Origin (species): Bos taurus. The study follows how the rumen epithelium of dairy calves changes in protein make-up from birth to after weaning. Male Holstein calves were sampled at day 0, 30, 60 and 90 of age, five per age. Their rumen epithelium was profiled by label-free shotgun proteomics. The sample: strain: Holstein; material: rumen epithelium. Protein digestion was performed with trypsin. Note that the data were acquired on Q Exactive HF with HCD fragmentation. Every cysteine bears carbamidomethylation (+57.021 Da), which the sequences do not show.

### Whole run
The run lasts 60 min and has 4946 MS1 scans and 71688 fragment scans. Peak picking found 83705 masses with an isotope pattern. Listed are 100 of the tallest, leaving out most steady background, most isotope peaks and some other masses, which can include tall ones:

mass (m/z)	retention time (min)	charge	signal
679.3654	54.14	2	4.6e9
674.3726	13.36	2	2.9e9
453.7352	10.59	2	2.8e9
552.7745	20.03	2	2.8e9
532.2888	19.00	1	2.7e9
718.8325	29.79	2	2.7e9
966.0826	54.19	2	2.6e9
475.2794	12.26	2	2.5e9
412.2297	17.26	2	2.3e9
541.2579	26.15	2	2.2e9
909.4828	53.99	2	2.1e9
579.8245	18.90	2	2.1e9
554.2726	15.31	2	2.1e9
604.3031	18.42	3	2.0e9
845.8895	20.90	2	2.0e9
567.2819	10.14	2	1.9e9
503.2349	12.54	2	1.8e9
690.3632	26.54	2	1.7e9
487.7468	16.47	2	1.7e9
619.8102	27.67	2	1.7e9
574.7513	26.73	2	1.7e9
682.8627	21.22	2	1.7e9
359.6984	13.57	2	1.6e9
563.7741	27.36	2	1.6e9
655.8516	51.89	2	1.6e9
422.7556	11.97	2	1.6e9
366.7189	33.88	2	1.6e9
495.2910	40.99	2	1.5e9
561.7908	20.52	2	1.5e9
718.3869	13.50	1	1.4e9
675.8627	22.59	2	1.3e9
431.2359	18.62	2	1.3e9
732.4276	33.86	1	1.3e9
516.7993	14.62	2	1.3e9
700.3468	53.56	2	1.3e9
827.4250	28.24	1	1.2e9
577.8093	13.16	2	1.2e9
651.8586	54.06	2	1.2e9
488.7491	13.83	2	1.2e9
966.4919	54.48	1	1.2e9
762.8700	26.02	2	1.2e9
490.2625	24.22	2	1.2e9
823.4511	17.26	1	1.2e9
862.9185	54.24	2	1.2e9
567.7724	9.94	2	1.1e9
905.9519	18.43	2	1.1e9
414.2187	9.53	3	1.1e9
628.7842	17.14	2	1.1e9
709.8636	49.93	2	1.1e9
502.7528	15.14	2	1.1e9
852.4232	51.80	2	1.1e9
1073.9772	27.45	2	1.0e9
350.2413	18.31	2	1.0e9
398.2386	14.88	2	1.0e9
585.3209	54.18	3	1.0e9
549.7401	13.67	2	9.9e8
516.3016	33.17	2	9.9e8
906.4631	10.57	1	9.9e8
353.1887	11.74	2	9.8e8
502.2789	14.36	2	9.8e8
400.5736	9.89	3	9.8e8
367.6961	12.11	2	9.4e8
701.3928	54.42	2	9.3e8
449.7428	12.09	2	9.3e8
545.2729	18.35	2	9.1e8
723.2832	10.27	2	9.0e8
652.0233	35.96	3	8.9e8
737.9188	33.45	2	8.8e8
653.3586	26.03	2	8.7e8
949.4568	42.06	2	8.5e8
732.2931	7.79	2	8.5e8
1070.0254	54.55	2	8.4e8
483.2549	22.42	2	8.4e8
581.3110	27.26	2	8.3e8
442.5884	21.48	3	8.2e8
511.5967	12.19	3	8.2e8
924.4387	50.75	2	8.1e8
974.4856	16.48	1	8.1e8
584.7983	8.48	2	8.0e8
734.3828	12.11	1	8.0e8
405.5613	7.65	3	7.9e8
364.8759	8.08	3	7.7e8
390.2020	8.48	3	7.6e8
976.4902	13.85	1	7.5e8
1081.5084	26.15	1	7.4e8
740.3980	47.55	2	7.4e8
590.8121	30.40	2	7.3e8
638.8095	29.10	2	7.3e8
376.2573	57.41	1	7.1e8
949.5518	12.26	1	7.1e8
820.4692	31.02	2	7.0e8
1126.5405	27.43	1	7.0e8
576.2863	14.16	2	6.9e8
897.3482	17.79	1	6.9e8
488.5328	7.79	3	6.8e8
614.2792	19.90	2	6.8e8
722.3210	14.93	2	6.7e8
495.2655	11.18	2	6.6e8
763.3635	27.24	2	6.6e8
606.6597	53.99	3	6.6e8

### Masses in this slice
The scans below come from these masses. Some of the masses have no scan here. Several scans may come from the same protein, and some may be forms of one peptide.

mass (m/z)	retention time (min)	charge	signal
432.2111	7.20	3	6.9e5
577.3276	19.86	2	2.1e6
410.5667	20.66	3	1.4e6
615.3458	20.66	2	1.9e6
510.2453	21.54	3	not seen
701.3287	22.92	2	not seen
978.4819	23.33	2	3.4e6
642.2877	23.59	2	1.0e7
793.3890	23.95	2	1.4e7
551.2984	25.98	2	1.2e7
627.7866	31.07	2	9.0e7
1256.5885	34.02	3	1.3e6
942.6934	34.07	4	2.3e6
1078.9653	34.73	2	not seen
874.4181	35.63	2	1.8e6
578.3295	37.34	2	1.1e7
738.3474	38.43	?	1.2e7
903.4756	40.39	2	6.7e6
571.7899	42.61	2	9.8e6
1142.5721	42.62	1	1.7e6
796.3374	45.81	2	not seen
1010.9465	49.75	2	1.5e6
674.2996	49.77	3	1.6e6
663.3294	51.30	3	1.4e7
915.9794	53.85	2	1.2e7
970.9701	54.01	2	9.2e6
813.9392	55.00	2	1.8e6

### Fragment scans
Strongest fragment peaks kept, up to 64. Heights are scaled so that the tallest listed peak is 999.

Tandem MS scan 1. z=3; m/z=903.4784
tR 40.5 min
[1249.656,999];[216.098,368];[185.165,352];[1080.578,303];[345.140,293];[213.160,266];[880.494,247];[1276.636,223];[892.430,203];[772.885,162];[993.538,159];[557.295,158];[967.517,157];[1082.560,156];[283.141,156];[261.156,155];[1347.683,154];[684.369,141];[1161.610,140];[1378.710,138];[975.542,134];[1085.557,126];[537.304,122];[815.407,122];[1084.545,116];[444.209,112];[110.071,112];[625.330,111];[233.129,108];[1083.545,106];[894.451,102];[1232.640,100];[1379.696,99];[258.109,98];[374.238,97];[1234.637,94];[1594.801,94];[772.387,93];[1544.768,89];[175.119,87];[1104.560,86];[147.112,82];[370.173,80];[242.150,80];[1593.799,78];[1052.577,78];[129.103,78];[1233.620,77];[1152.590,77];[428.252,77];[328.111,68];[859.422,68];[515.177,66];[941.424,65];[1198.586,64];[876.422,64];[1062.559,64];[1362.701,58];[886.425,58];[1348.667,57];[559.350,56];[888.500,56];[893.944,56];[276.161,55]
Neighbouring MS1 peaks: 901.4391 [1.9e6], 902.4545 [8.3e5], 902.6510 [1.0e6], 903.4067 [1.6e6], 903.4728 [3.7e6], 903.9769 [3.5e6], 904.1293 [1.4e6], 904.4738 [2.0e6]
Peptide call: LQLDRPQAASPGQANGESSLEVLATR
Est. probability: 90%
Source protein: PDZ and LIM domain protein 2 (PDLIM2, Q3T0C8)
Fragment matches:
y(1) 175.119
b(2) 242.150
y(2) 276.161
y(5) 559.350
y(8) 888.500
y(18)²⁺ 893.944
y(18)²⁺ iso1 894.451
y(9) 975.542
b(9) 993.538
a(10) 1052.577
b(10)-H2O 1062.559
b(10) 1080.578
y(10) 1104.560
y(11) 1161.610
b(12) 1234.637
b(13) 1362.701
Probable co-eluting peptide: IVSQEPANSPVFYLNK (2+), giving y(1) 147.112, b(2) 213.160, y(2) 261.156, y(3) 374.238, y(5) 684.369, y(8) 967.517, y(10) 1152.590, y(11) 1249.656

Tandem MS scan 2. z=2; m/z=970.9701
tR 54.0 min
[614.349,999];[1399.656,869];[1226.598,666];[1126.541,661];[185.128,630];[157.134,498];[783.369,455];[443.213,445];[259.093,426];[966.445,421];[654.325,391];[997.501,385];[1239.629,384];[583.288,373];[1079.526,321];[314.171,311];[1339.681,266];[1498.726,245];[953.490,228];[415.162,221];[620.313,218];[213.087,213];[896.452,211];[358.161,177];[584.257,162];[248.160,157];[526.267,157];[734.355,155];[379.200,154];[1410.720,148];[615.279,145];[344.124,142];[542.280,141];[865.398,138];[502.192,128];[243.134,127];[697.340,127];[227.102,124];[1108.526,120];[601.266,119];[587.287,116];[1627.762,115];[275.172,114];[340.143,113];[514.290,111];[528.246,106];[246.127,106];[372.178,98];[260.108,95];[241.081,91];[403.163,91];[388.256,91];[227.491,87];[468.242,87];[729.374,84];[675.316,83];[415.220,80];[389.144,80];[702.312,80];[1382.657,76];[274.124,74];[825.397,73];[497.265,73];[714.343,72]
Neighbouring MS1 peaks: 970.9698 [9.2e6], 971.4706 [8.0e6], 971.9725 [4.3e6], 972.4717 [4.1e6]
Peptide call: ALEEVCIETIEAGFMTK
Est. probability: 99%
Source protein: Isocitrate dehydrogenase [NADP] cytoplasmic (IDH1, Q9XSG3)
Fragment matches:
a(2) 157.134
b(2) 185.128
int(EE-H2O) 241.081
int(LE) 243.134
int(CI-CO) 246.127
y(2) 248.160
int(EE) 259.093
int(VC) 260.108
int(CI) 274.124
b(3) 314.171
int(EEV) 358.161
int(LEE) 372.178
y(3) 379.200
int(CIE) 403.163
a(4) 415.220
b(4) 443.213
y(4) 526.267
b(5) 542.280
y(5) 583.288
y(11)²⁺ 620.313
y(6) 654.325
b(6) 702.312
y(7) 783.369
y(8) 896.452
y(9) 997.501
y(10)-H2O 1108.526
y(10) 1126.541
y(11) 1239.629
y(12) 1399.656
y(13) 1498.726
y(14) 1627.762

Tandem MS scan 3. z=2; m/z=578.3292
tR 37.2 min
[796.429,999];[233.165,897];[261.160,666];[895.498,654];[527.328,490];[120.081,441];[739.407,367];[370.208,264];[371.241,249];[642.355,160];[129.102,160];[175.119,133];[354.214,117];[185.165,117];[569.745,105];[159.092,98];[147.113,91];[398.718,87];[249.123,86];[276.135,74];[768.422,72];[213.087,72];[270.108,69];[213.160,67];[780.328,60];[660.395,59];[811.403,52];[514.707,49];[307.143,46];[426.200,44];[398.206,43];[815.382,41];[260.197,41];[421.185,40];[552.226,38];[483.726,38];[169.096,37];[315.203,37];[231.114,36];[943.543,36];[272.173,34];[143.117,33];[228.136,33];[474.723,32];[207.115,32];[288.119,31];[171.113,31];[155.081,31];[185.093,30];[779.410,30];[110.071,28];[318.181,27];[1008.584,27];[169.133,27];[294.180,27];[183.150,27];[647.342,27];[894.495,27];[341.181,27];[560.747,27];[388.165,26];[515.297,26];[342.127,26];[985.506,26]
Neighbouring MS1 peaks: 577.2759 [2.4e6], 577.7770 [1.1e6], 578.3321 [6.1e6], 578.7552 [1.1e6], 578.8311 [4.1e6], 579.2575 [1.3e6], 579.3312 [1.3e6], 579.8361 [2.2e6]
Peptide call: FLVGPDGVPVR
Est. probability: 99%
Source protein: Glutathione peroxidase 1 (GPX1, P00435)
Fragment matches:
imm F 120.081
int(GP) 155.081
y(1) 175.119
int(PD-CO) 185.093
int(LV-CO) 185.165
int(PD) 213.087
int(LV) 213.160
a(2) 233.165
b(2) 261.160
int(GPD) 270.108
y(3)-NH3 354.214
y(7)²⁺ 370.208
y(3) 371.241
y(8)²⁺ 398.718
y(5) 527.328
y(6) 642.355
y(7) 739.407
y(8)-NH3 779.410
y(8) 796.429
y(9) 895.498
y(10) 1008.584

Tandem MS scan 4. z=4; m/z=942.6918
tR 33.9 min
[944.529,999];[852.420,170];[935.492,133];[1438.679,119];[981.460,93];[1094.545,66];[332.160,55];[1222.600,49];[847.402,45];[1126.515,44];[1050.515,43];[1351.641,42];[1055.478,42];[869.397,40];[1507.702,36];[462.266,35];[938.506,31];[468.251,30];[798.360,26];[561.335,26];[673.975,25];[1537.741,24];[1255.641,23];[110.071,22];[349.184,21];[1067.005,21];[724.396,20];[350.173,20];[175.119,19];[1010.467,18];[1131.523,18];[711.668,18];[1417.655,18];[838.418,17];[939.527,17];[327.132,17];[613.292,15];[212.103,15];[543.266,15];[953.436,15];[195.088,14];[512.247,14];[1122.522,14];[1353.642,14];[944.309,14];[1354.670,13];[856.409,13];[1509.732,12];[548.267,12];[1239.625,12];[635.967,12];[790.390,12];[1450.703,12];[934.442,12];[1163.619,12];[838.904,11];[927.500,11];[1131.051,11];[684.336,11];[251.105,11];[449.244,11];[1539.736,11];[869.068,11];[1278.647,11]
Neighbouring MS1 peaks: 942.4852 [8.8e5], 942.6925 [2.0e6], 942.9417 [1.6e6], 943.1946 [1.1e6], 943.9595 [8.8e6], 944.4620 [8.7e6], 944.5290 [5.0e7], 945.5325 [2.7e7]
Peptide call: HGGYKPTDEHKTDLNPDNLQGGDDLDPNYVLSSR
Est. probability: 99%
Source protein: Creatine kinase B-type (CKB, Q5EA61)
Fragment matches:
imm H 110.071
y(1) 175.119
b(2) 195.088
int(NPD) 327.132
y(3)-NH3 332.160
y(3) 349.184
y(4) 462.266
y(8)²⁺ 468.251
b(5) 543.266
y(5) 561.335
b(17)³⁺ 635.967
b(18)³⁺ 673.975
b(19)³⁺ 711.668
y(6) 724.396
b(14)²⁺ 790.390
b(15)²⁺ 847.402
b(8) 856.409
b(24)³⁺ 869.068
y(8) 935.492
b(17)²⁺ 953.436
b(18)²⁺ 1010.467
y(9) 1050.515
b(19)²⁺ 1067.005
b(20)-NH3²⁺ 1122.522
b(20)²⁺ 1131.051
y(10) 1163.619
y(11) 1278.647
b(12) 1351.641
y(13) 1450.703
y(14) 1507.702

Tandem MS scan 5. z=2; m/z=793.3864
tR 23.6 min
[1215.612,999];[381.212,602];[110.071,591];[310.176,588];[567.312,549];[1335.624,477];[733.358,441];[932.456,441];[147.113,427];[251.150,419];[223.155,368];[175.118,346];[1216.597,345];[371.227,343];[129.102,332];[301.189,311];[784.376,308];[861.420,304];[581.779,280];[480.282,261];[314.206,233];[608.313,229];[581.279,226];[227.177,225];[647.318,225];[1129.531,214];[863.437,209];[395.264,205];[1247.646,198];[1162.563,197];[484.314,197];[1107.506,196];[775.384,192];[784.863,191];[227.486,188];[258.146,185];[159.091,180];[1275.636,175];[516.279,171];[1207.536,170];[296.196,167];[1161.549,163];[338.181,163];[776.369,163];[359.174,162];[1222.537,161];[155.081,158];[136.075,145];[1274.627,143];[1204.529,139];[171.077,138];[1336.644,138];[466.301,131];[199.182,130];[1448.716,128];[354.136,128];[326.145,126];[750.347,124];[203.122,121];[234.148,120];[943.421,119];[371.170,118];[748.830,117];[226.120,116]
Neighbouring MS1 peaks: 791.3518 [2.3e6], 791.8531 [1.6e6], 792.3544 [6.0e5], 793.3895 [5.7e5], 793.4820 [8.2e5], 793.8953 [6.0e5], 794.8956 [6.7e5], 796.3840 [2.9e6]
Peptide call: HLIDEMDLNSDRK
Est. probability: 98%
Source protein: Reticulocalbin-2 (RCN2, Q0VCQ9)
Fragment matches:
imm H 110.071
y(1)-H2O 129.102
y(1) 147.113
a(2) 223.155
b(2) 251.150
prec-H2O²⁺ 784.376
y(9) 1107.506
y(10)-H2O 1204.529
y(10) 1222.537
y(11) 1335.624
y(12) 1448.716

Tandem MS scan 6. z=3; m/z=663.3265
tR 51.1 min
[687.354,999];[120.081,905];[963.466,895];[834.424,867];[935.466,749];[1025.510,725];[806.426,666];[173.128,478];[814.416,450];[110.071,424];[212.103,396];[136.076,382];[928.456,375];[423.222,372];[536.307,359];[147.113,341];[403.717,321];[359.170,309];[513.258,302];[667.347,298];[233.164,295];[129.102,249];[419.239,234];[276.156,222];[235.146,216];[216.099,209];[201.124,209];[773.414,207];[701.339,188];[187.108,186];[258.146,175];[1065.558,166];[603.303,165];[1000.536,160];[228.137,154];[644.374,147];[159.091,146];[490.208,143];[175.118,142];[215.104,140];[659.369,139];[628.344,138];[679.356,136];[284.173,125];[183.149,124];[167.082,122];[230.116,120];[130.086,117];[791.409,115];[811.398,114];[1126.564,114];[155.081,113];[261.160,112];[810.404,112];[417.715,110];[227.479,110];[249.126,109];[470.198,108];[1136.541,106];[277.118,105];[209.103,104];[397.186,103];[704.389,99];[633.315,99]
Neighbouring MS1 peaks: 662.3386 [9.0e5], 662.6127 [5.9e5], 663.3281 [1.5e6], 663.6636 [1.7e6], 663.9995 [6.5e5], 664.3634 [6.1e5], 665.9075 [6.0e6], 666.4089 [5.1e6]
Peptide call: YVRPGGGFEPNFMLFEK
Est. probability: 99%
Source protein: Glutathione peroxidase 1 (GPX1, P00435)
Fragment matches:
imm F 120.081
y(1)-H2O 129.102
y(1)-NH3 130.086
imm Y 136.076
y(1) 147.113
int(PG) 155.081
int(PN) 212.103
int(LF-CO) 233.164
a(2) 235.146
y(2)-H2O 258.146
int(LF) 261.160
y(2) 276.156
int(FE) 277.118
int(PNF) 359.170
b(8)²⁺ 417.715
b(3) 419.239
y(3) 423.222
int(PNFM) 490.208
y(8)²⁺ 513.258
y(4) 536.307
y(5) 667.347
b(7) 687.354
a(8) 806.426
y(6) 814.416
b(8) 834.424
y(7) 928.456
a(9) 935.466
b(9) 963.466
y(8) 1025.510
y(9)-H2O 1136.541

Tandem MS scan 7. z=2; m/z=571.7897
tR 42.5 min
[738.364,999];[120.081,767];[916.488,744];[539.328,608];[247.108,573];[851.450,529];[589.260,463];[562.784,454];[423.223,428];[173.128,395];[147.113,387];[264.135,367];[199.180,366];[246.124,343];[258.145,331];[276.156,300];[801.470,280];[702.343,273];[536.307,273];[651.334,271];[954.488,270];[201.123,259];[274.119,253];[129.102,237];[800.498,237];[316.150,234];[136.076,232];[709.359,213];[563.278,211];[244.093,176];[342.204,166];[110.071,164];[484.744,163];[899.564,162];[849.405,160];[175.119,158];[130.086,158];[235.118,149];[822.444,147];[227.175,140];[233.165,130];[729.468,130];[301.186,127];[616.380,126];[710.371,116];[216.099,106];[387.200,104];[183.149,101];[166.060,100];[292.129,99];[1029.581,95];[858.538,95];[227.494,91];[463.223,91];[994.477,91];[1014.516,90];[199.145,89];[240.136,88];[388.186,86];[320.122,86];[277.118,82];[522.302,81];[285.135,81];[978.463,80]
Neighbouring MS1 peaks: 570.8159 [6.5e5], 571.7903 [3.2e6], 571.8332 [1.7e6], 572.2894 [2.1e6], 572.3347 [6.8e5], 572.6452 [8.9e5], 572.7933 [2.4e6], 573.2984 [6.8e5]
Peptide call: QYLSDIFEK
Est. probability: 99%
Source protein: Protein S100 (LOC786350, A0A3Q1LGT8)
Fragment matches:
imm F 120.081
y(1)-H2O 129.102
y(1)-NH3 130.086
imm Y 136.076
y(1) 147.113
int(LS-CO) 173.128
int(LS) 201.123
y(2)-H2O 258.145
a(2) 264.135
b(2)-H2O 274.119
y(2) 276.156
int(FE) 277.118
b(2) 292.129
int(LSD) 316.150
b(3)-H2O 387.200
b(3)-NH3 388.186
y(3) 423.223
y(4) 536.307
prec-H2O²⁺ 562.784
prec-NH3²⁺ 563.278
b(5)-H2O 589.260
y(5) 651.334
b(6)-H2O 702.343
y(6) 738.364
b(7)-H2O 849.405
y(7) 851.450
b(8)-H2O 978.463
y(8) 1014.516

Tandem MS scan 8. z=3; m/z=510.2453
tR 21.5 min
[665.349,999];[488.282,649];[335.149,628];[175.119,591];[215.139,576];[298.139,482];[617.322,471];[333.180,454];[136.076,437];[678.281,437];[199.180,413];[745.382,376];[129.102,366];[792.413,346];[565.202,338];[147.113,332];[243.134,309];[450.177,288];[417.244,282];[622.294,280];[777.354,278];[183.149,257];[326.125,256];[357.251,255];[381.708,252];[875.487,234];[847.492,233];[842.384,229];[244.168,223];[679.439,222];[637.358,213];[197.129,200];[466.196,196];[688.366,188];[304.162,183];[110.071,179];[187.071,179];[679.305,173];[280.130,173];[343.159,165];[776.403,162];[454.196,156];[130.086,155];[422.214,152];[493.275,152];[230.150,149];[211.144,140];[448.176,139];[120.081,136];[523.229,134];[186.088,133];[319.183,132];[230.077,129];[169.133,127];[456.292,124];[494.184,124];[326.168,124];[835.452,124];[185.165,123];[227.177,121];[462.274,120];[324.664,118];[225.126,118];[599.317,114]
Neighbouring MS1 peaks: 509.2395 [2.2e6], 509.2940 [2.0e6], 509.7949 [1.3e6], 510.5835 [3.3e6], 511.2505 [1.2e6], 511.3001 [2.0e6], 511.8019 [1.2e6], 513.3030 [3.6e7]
Peptide call: unassigned

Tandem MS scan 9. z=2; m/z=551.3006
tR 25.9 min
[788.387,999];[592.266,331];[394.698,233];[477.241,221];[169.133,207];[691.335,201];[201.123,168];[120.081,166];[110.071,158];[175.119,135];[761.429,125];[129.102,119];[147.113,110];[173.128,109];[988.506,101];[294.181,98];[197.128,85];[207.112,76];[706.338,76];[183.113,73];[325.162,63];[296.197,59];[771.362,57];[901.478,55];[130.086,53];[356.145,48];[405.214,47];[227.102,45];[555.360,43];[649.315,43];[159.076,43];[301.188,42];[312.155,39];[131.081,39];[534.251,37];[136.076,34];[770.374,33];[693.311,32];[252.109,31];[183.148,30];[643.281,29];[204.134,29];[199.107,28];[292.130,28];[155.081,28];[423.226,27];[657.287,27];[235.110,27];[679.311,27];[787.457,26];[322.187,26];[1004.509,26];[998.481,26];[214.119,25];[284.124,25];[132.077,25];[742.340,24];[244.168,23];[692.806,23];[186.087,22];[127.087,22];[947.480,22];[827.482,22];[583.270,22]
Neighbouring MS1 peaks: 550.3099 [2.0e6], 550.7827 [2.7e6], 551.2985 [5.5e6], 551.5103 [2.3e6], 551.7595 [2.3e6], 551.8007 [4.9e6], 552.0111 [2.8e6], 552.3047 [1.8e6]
Peptide call: ISIPVDTSNR
Est. probability: 99%
Source protein: T-complex protein 1 subunit gamma (CCT3, Q3T0K2)
Fragment matches:
int(PV-CO) 169.133
a(2) 173.128
y(1) 175.119
b(2)-H2O 183.113
int(PV) 197.128
b(2) 201.123
b(3)-H2O 296.197
int(PVD) 312.155
y(7)²⁺ 394.698
y(4) 477.241
y(5) 592.266
y(6) 691.335
y(7)-H2O 770.374
y(7)-NH3 771.362
y(7) 788.387
y(8) 901.478
y(9) 988.506

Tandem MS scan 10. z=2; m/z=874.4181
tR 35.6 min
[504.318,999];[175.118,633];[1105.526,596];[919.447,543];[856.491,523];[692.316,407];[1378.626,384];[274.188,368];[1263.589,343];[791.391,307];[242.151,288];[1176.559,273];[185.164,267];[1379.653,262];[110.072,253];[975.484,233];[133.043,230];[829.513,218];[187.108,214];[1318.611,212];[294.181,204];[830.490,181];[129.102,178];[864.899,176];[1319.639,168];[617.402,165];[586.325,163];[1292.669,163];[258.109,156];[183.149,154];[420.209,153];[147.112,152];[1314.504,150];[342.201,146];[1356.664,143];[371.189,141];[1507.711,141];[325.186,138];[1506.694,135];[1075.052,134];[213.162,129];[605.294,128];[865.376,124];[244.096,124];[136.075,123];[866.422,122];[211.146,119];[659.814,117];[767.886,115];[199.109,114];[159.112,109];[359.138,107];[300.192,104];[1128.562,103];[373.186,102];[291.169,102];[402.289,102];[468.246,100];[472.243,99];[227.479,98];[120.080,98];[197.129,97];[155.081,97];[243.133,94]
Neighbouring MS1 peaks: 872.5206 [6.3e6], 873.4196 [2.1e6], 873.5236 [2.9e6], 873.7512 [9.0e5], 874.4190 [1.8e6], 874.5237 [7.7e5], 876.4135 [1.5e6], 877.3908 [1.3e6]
Peptide call: GALQDSAWQVSSEDVR
Est. probability: 99%
Source protein: LAS1 like ribosome biogenesis factor (LAS1L, A0AAA9SQQ3)
Fragment matches:
y(1) 175.118
b(3) 242.151
y(2) 274.188
y(5) 605.294
y(6) 692.316
y(7) 791.391
y(8) 919.447
y(9) 1105.526
y(10) 1176.559
y(11) 1263.589
y(12) 1378.626
y(13) 1506.694

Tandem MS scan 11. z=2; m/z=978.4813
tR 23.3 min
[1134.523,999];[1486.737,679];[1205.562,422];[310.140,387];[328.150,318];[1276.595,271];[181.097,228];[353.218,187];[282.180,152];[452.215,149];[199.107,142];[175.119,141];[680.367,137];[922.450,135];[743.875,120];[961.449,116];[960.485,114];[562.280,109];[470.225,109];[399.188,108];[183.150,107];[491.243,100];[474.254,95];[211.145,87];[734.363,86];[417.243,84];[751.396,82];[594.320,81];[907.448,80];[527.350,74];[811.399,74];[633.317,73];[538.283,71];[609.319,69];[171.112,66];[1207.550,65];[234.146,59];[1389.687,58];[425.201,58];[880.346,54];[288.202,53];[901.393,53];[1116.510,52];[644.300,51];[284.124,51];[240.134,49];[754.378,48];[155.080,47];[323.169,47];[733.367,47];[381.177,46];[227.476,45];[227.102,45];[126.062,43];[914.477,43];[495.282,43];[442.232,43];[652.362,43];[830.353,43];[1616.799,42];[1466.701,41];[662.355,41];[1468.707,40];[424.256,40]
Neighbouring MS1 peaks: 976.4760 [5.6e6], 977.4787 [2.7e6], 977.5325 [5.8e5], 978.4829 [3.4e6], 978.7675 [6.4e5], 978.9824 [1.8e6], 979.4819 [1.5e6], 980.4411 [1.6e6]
Peptide call: AAPTEPLAAPDSTTAAGEASK
Est. probability: 99%
Source protein: Triokinase/FMN cyclase (TKFC, Q58DK4)
Fragment matches:
int(PT-CO) 171.112
int(PT-H2O) 181.097
int(PL-CO) 183.150
int(PT) 199.107
int(PL) 211.145
int(EP) 227.102
y(2) 234.146
b(3) 240.134
int(PLA) 282.180
int(APD) 284.124
int(PTE-H2O) 310.140
b(4)-H2O 323.169
int(PTE) 328.150
int(PLAA) 353.218
int(APTE) 399.188
int(PTEP) 425.201
a(5) 442.232
b(5)-H2O 452.215
b(5) 470.225
y(5) 491.243
int(PTEPL) 538.283
y(6) 562.280
y(7) 633.317
a(7) 652.362
b(7)-H2O 662.355
b(7) 680.367
y(8) 734.363
y(16)²⁺ 743.875
b(8) 751.396
y(19)²⁺ 907.448
y(10) 922.450
y(12)-H2O 1116.510
y(12) 1134.523
y(13) 1205.562
y(14) 1276.595
y(15) 1389.687
y(16)-H2O 1468.707
y(16) 1486.737

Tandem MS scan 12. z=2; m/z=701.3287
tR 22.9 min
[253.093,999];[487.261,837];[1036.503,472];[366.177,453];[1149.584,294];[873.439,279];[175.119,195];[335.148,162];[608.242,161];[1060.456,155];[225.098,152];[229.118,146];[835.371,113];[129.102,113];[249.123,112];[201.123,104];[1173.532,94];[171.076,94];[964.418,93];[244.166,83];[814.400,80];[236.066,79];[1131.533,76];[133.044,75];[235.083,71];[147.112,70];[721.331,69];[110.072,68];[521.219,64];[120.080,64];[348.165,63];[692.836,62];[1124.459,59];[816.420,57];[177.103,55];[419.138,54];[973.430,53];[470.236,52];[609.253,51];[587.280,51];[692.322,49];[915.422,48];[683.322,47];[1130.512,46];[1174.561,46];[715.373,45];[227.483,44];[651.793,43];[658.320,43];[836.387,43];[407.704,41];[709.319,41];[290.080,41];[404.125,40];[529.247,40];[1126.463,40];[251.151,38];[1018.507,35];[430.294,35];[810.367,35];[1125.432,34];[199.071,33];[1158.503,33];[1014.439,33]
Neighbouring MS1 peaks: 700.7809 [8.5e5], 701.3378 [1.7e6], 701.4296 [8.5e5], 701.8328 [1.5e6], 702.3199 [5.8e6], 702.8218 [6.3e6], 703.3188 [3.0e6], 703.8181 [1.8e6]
Peptide call: VEISYTPSDGSPK, carrying a sodium ion in place of a proton (+21.982 Da) at an undetermined site
Est. probability: 40%
Alternatives: something else [60%]
Source protein: Isocitrate dehydrogenase [NADP] cytoplasmic (IDH1, Q9XSG3), if the peptide is right
Fragment matches:
y(1)-H2O 129.102
y(1) 147.112
a(2) 201.123
b(2) 229.118
y(2) 244.166
y(11)²⁺ 587.280
y(12)²⁺ 651.793
prec-H2O²⁺ 692.322
y(7) 709.319
y(8) 810.367
y(9) 973.430
b(9) 1014.439
y(10) 1060.456
b(11) 1158.503
y(11) 1173.532

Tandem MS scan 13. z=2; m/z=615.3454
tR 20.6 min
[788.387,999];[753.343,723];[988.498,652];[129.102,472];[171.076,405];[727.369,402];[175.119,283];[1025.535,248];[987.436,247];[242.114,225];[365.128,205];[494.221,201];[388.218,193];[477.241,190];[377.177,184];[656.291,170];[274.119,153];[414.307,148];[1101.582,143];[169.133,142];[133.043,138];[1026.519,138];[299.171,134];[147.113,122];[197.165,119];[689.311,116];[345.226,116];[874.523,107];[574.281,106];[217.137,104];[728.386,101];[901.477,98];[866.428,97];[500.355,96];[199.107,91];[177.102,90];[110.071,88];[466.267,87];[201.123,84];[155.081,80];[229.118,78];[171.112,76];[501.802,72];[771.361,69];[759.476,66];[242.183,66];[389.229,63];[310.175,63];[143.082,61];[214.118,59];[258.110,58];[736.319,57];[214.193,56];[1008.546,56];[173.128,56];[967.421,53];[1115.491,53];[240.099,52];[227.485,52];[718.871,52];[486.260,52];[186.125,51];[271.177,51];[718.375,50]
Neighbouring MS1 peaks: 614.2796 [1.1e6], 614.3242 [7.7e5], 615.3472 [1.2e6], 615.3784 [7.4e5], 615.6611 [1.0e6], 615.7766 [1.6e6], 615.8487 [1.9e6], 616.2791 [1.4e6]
Compared with scan 9, this peptide measures about 128.09 Da heavier. Shared peaks include scan 9's y(1), y(4), y(7), y(8) and y(9).
Peptide call: KISIPVDTSNR
Est. probability: 99%
Source protein: T-complex protein 1 subunit gamma (CCT3, Q3T0K2)
Fragment matches:
y(1) 175.119
a(2) 214.193
b(2) 242.183
y(4) 477.241
y(7)-NH3 771.361
y(7) 788.387
y(8) 901.477
y(9) 988.498
y(10) 1101.582

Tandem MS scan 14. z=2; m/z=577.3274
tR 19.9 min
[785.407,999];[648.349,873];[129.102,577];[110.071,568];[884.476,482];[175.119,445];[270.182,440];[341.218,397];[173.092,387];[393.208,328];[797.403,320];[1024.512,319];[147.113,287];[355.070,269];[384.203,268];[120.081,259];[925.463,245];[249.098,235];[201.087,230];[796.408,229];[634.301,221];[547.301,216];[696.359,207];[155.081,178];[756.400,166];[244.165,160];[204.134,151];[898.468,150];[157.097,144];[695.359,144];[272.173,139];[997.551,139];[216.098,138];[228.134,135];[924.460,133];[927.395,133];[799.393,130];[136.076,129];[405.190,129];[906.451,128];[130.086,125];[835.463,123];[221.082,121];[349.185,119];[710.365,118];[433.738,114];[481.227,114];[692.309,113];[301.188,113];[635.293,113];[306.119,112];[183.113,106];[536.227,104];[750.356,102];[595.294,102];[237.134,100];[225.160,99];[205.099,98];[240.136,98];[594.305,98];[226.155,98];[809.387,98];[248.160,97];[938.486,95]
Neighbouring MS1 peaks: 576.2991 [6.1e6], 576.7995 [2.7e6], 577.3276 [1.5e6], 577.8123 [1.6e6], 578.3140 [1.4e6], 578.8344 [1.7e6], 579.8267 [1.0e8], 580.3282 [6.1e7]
Peptide call: GVIVHTMAAVR
Est. probability: 99%
Source protein: long-chain-fatty-acid--CoA ligase (ACSL3, F1MEX9)
Fragment matches:
imm H 110.071
a(2) 129.102
b(2) 157.097
y(1) 175.119
int(VH) 237.134
b(3) 270.182
y(7)-H2O²⁺ 384.203
y(7)²⁺ 393.208
y(8)-H2O²⁺ 433.738
y(5) 547.301
y(6) 648.349
y(7) 785.407
y(8) 884.476
y(9) 997.551

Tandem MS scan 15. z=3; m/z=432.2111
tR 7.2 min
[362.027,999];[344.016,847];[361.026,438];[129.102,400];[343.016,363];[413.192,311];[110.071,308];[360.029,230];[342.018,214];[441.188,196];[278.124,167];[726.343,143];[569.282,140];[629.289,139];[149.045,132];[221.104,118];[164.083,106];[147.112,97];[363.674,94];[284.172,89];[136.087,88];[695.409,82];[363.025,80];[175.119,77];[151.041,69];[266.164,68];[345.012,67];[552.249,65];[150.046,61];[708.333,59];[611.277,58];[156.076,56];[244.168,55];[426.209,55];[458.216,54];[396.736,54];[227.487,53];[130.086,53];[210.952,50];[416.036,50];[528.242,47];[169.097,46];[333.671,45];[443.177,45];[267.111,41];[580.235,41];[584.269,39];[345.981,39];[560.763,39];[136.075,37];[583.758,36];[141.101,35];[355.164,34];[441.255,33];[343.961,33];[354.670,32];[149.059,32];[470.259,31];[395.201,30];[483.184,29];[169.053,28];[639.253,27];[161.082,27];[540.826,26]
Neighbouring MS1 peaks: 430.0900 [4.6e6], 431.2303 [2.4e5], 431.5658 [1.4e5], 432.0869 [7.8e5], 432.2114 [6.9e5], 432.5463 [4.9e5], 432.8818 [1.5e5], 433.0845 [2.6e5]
Peptide call: [+26.0157]-HGGYKPTDEHK
Est. probability: 90%
Source protein: Creatine kinase B-type (CKB, Q5EA61)
Fragment matches:
imm H 110.071
y(1)-H2O 129.102
y(1)-NH3 130.086
imm Y 136.075
a(1) 136.087
y(1) 147.112
b(1) 164.083
b(2) 221.104
b(3) 278.124
y(2) 284.172
b(6)²⁺ 333.671
y(6)-H2O²⁺ 354.670
y(6)-NH3²⁺ 355.164
y(6)²⁺ 363.674
y(3)-H2O 395.201
a(4) 413.192
prec-H2O³⁺ 426.209
b(4) 441.188
int(PTDE) 443.177
int(TDEH) 483.184
y(4) 528.242
b(5) 569.282
int(PTDEH) 580.235
y(5)-H2O 611.277
y(5) 629.289
y(6)-H2O 708.333
y(6) 726.343

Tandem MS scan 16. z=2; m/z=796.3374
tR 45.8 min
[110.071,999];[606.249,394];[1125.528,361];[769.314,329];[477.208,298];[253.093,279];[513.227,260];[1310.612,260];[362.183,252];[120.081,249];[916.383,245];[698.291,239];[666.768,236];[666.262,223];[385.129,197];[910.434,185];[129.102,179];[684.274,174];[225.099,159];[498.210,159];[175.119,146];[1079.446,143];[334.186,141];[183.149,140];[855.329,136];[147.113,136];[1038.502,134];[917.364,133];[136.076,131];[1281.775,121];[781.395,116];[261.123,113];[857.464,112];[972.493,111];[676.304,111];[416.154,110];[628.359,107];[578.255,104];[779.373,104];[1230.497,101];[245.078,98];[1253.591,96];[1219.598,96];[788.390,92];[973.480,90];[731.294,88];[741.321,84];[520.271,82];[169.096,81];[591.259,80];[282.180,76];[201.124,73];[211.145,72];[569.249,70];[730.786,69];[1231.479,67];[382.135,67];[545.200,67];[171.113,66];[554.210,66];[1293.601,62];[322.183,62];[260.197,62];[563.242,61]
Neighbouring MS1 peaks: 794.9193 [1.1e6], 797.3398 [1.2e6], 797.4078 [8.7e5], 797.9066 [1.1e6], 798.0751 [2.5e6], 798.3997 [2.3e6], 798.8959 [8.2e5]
Peptide call: [-17.0265]-QLHDEYFYHDEL
Est. probability: 99%
Source protein: Reticulocalbin-2 (RCN2, Q0VCQ9)
Fragment matches:
imm H 110.071
imm F 120.081
imm Y 136.076
int(HD-CO) 225.099
int(DE) 245.078
int(HD) 253.093
a(3) 334.186
b(3) 362.183
int(HDE) 382.135
int(YHD) 416.154
b(4) 477.208
y(4) 513.227
int(HDEY) 545.200
a(5) 578.255
b(5) 606.249
b(10)²⁺ 666.262
b(10)²⁺ iso1 666.768
y(5) 676.304
y(10)²⁺ 684.274
b(11)²⁺ 730.786
b(11)²⁺ iso1 731.294
a(6) 741.321
b(6) 769.314
b(7) 916.383
b(8) 1079.446
y(9) 1230.497

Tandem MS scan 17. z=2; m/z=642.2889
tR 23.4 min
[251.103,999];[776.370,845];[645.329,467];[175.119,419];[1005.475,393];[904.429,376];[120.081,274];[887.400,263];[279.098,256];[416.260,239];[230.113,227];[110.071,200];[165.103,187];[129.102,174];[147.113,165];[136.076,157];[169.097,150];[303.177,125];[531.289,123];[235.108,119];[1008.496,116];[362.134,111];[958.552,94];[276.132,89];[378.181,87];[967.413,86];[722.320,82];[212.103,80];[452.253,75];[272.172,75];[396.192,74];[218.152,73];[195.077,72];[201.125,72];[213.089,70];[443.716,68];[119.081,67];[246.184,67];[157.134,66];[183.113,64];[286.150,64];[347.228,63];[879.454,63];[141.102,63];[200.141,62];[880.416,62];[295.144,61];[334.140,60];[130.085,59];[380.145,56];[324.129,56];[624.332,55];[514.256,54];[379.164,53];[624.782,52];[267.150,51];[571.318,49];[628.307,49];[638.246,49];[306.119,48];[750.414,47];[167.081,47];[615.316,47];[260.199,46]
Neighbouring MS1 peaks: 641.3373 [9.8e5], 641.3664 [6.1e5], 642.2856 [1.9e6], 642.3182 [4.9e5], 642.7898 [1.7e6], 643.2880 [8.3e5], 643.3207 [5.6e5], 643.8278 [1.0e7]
Peptide call: DYTQMNDLQR
Est. probability: 99%
Source protein: Glutathione peroxidase 1 (GPX1, P00435)
Fragment matches:
imm Y 136.076
y(1) 175.119
int(TQ-H2O) 212.103
int(TQ) 230.113
a(2) 251.103
b(2) 279.098
y(2)-NH3 286.150
y(2) 303.177
b(3)-H2O 362.134
b(3) 380.145
y(3) 416.260
y(7)-H2O²⁺ 443.716
y(4)-NH3 514.256
y(4) 531.289
y(5)-NH3 628.307
y(5) 645.329
y(6) 776.370
y(7)-NH3 887.400
y(7) 904.429
y(8) 1005.475

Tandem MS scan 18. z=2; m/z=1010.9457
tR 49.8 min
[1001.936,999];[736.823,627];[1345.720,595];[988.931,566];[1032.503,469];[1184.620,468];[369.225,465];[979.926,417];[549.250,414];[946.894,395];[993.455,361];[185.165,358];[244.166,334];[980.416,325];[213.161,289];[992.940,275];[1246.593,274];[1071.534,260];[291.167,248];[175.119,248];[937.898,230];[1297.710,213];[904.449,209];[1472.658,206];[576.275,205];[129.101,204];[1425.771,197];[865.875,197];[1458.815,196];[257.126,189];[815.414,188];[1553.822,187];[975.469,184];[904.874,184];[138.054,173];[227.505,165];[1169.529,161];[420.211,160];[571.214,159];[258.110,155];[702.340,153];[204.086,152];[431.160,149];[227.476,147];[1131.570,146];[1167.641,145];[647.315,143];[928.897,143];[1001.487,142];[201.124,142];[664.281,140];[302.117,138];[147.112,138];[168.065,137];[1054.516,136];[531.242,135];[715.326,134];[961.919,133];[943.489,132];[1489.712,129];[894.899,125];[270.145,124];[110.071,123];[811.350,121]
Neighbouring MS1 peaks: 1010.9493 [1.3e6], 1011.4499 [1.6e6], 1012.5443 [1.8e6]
Peptide call: [+42.0106]-MQETGWDVGAGSLAGGAESR
Est. probability: 90%
Source protein: L antigen family member 3 (LAGE3, A0A3Q1ME46)
Fragment matches:
y(1) 175.119
int(AGGA) 257.126
int(GAE) 258.110
b(2) 302.117
b(3) 431.160
b(5)-H2O 571.214
y(6) 576.275
y(7) 647.315
y(10) 904.449
y(11) 975.469
prec-H2O²⁺ 1001.936
y(12) 1032.503
y(13) 1131.570
y(14) 1246.593
y(16)-NH3 1472.658
y(16) 1489.712

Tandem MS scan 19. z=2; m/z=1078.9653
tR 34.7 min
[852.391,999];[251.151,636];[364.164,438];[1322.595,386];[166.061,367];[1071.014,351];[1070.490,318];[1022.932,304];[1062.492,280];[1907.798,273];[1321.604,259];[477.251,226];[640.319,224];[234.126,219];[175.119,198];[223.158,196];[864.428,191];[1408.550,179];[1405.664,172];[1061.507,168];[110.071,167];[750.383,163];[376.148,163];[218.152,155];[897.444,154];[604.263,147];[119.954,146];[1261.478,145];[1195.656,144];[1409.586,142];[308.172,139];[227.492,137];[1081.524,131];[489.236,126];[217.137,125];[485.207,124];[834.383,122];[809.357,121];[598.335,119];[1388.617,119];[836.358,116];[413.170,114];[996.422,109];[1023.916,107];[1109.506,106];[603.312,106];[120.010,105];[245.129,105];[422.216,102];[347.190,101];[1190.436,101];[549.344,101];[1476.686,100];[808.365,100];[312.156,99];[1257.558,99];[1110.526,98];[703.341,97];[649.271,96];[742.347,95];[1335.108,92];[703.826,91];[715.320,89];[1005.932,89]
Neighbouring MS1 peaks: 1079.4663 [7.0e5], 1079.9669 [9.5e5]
Peptide call: FPAEDEFPDLSGHN[+0.9840]NHMAK
Est. probability: 35%
Alternatives: FPAEDEFPDLSGHNN[+0.9840]HMAK [30%]; something else [35%]
Source protein: Creatine kinase B-type (CKB, Q5EA61), if the peptide is right
Fragment matches, assuming the first:
imm H 110.071
a(2) 217.137
y(2) 218.152
b(2) 245.129
int(PAED) 413.170
y(11)-NH3²⁺ 604.263
y(6) 715.320
b(7) 836.358
y(7) 852.391
y(9) 996.422
b(18)²⁺ 1005.932
y(10) 1109.506
y(12) 1321.604

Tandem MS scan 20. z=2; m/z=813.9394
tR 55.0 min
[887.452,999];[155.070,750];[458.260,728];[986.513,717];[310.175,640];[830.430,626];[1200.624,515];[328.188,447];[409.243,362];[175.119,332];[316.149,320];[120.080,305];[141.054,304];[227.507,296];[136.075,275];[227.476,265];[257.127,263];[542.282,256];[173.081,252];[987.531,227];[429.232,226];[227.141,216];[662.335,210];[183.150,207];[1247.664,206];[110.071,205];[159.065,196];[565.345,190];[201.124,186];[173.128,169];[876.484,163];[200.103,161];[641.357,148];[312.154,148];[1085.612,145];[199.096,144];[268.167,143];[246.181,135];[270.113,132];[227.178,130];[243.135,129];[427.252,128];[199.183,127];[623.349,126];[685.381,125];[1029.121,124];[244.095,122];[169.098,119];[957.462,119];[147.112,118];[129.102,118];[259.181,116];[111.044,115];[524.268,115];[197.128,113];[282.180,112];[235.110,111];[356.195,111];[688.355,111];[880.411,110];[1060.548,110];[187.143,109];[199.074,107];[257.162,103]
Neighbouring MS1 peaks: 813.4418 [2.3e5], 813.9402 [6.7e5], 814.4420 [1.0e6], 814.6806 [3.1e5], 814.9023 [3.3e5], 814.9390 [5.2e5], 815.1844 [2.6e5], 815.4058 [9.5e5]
Peptide call: [+42.0106]-ALTVDVVGPAPWGFR
Est. probability: 99%
Source protein: PDZ and LIM domain protein 2 (PDLIM2, Q3T0C8)
Fragment matches:
imm F 120.080
int(PA) 169.098
int(TV-CO) 173.128
y(1) 175.119
int(TV) 201.124
b(2) 227.141
b(3)-H2O 310.175
int(TVD) 316.149
b(3) 328.188
b(4)-H2O 409.243
b(4) 427.252
int(LTVD) 429.232
b(5)-H2O 524.268
b(5) 542.282
b(6)-H2O 623.349
b(6) 641.357
y(5) 662.335
y(7) 830.430
b(9)-H2O 876.484
y(8) 887.452
y(9) 986.513
y(11) 1200.624

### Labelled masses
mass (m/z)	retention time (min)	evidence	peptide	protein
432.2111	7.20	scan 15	[+26.0157]-HGGYKPTDEHK	CKB
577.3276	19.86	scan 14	GVIVHTMAAVR	ACSL3
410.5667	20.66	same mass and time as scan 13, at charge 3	KISIPVDTSNR	CCT3
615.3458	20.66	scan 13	KISIPVDTSNR	CCT3
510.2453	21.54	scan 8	unknown	-
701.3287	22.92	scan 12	VEISYTPSDGSPK plus a sodium ion in place of a proton (+21.982 Da), site not determined (only a guess)	IDH1, if the peptide is right
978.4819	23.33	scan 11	AAPTEPLAAPDSTTAAGEASK	TKFC
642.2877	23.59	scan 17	DYTQMNDLQR	GPX1
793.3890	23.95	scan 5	HLIDEMDLNSDRK	RCN2
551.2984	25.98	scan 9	ISIPVDTSNR	CCT3
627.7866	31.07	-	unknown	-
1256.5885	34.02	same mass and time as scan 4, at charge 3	HGGYKPTDEHKTDLNPDNLQGGDDLDPNYVLSSR	CKB
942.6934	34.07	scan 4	HGGYKPTDEHKTDLNPDNLQGGDDLDPNYVLSSR	CKB
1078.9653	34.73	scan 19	FPAEDEFPDLSGHN[+0.9840]NHMAK (only a guess)	CKB, if the peptide is right
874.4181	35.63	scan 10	GALQDSAWQVSSEDVR	LAS1L
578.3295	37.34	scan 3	FLVGPDGVPVR	GPX1
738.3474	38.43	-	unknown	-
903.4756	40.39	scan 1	LQLDRPQAASPGQANGESSLEVLATR	PDLIM2
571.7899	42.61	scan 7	QYLSDIFEK	Protein S100 (A0A3Q1LGT8)
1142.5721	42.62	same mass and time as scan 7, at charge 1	QYLSDIFEK	Protein S100 (A0A3Q1LGT8)
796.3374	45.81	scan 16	[-17.0265]-QLHDEYFYHDEL	RCN2
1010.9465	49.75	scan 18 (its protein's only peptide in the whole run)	[+42.0106]-MQETGWDVGAGSLAGGAESR	LAGE3 (rests on one peptide)
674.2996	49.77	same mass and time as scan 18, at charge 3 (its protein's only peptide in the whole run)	[+42.0106]-MQETGWDVGAGSLAGGAESR	LAGE3 (rests on one peptide)
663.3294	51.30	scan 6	YVRPGGGFEPNFMLFEK	GPX1
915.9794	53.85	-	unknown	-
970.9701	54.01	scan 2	ALEEVCIETIEAGFMTK	IDH1
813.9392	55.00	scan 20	[+42.0106]-ALTVDVVGPAPWGFR	PDLIM2

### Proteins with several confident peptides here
- Scans 1 and 20: 2 peptides of PDZ and LIM domain protein 2 (PDLIM2, Q3T0C8). These scans cover residues 2-16 and 78-103 of its 348 residues.
- Scans 3, 6 and 17: 3 peptides of Glutathione peroxidase 1 (GPX1, P00435). These scans cover residues 58-67, 101-117 and 170-180 of its 205 residues.
- Scans 4 and 15: 2 peptides of Creatine kinase B-type (CKB, Q5EA61). These scans cover residues 97-130 of its 381 residues. Scan 19 may belong here too.
- Scans 5 and 16: 2 peptides of Reticulocalbin-2 (RCN2, Q0VCQ9). These scans cover residues 270-282 and 306-317 of its 317 residues.
- Scans 9 and 13: 2 peptides of T-complex protein 1 subunit gamma (CCT3, Q3T0K2). These scans cover residues 139-149 of its 545 residues.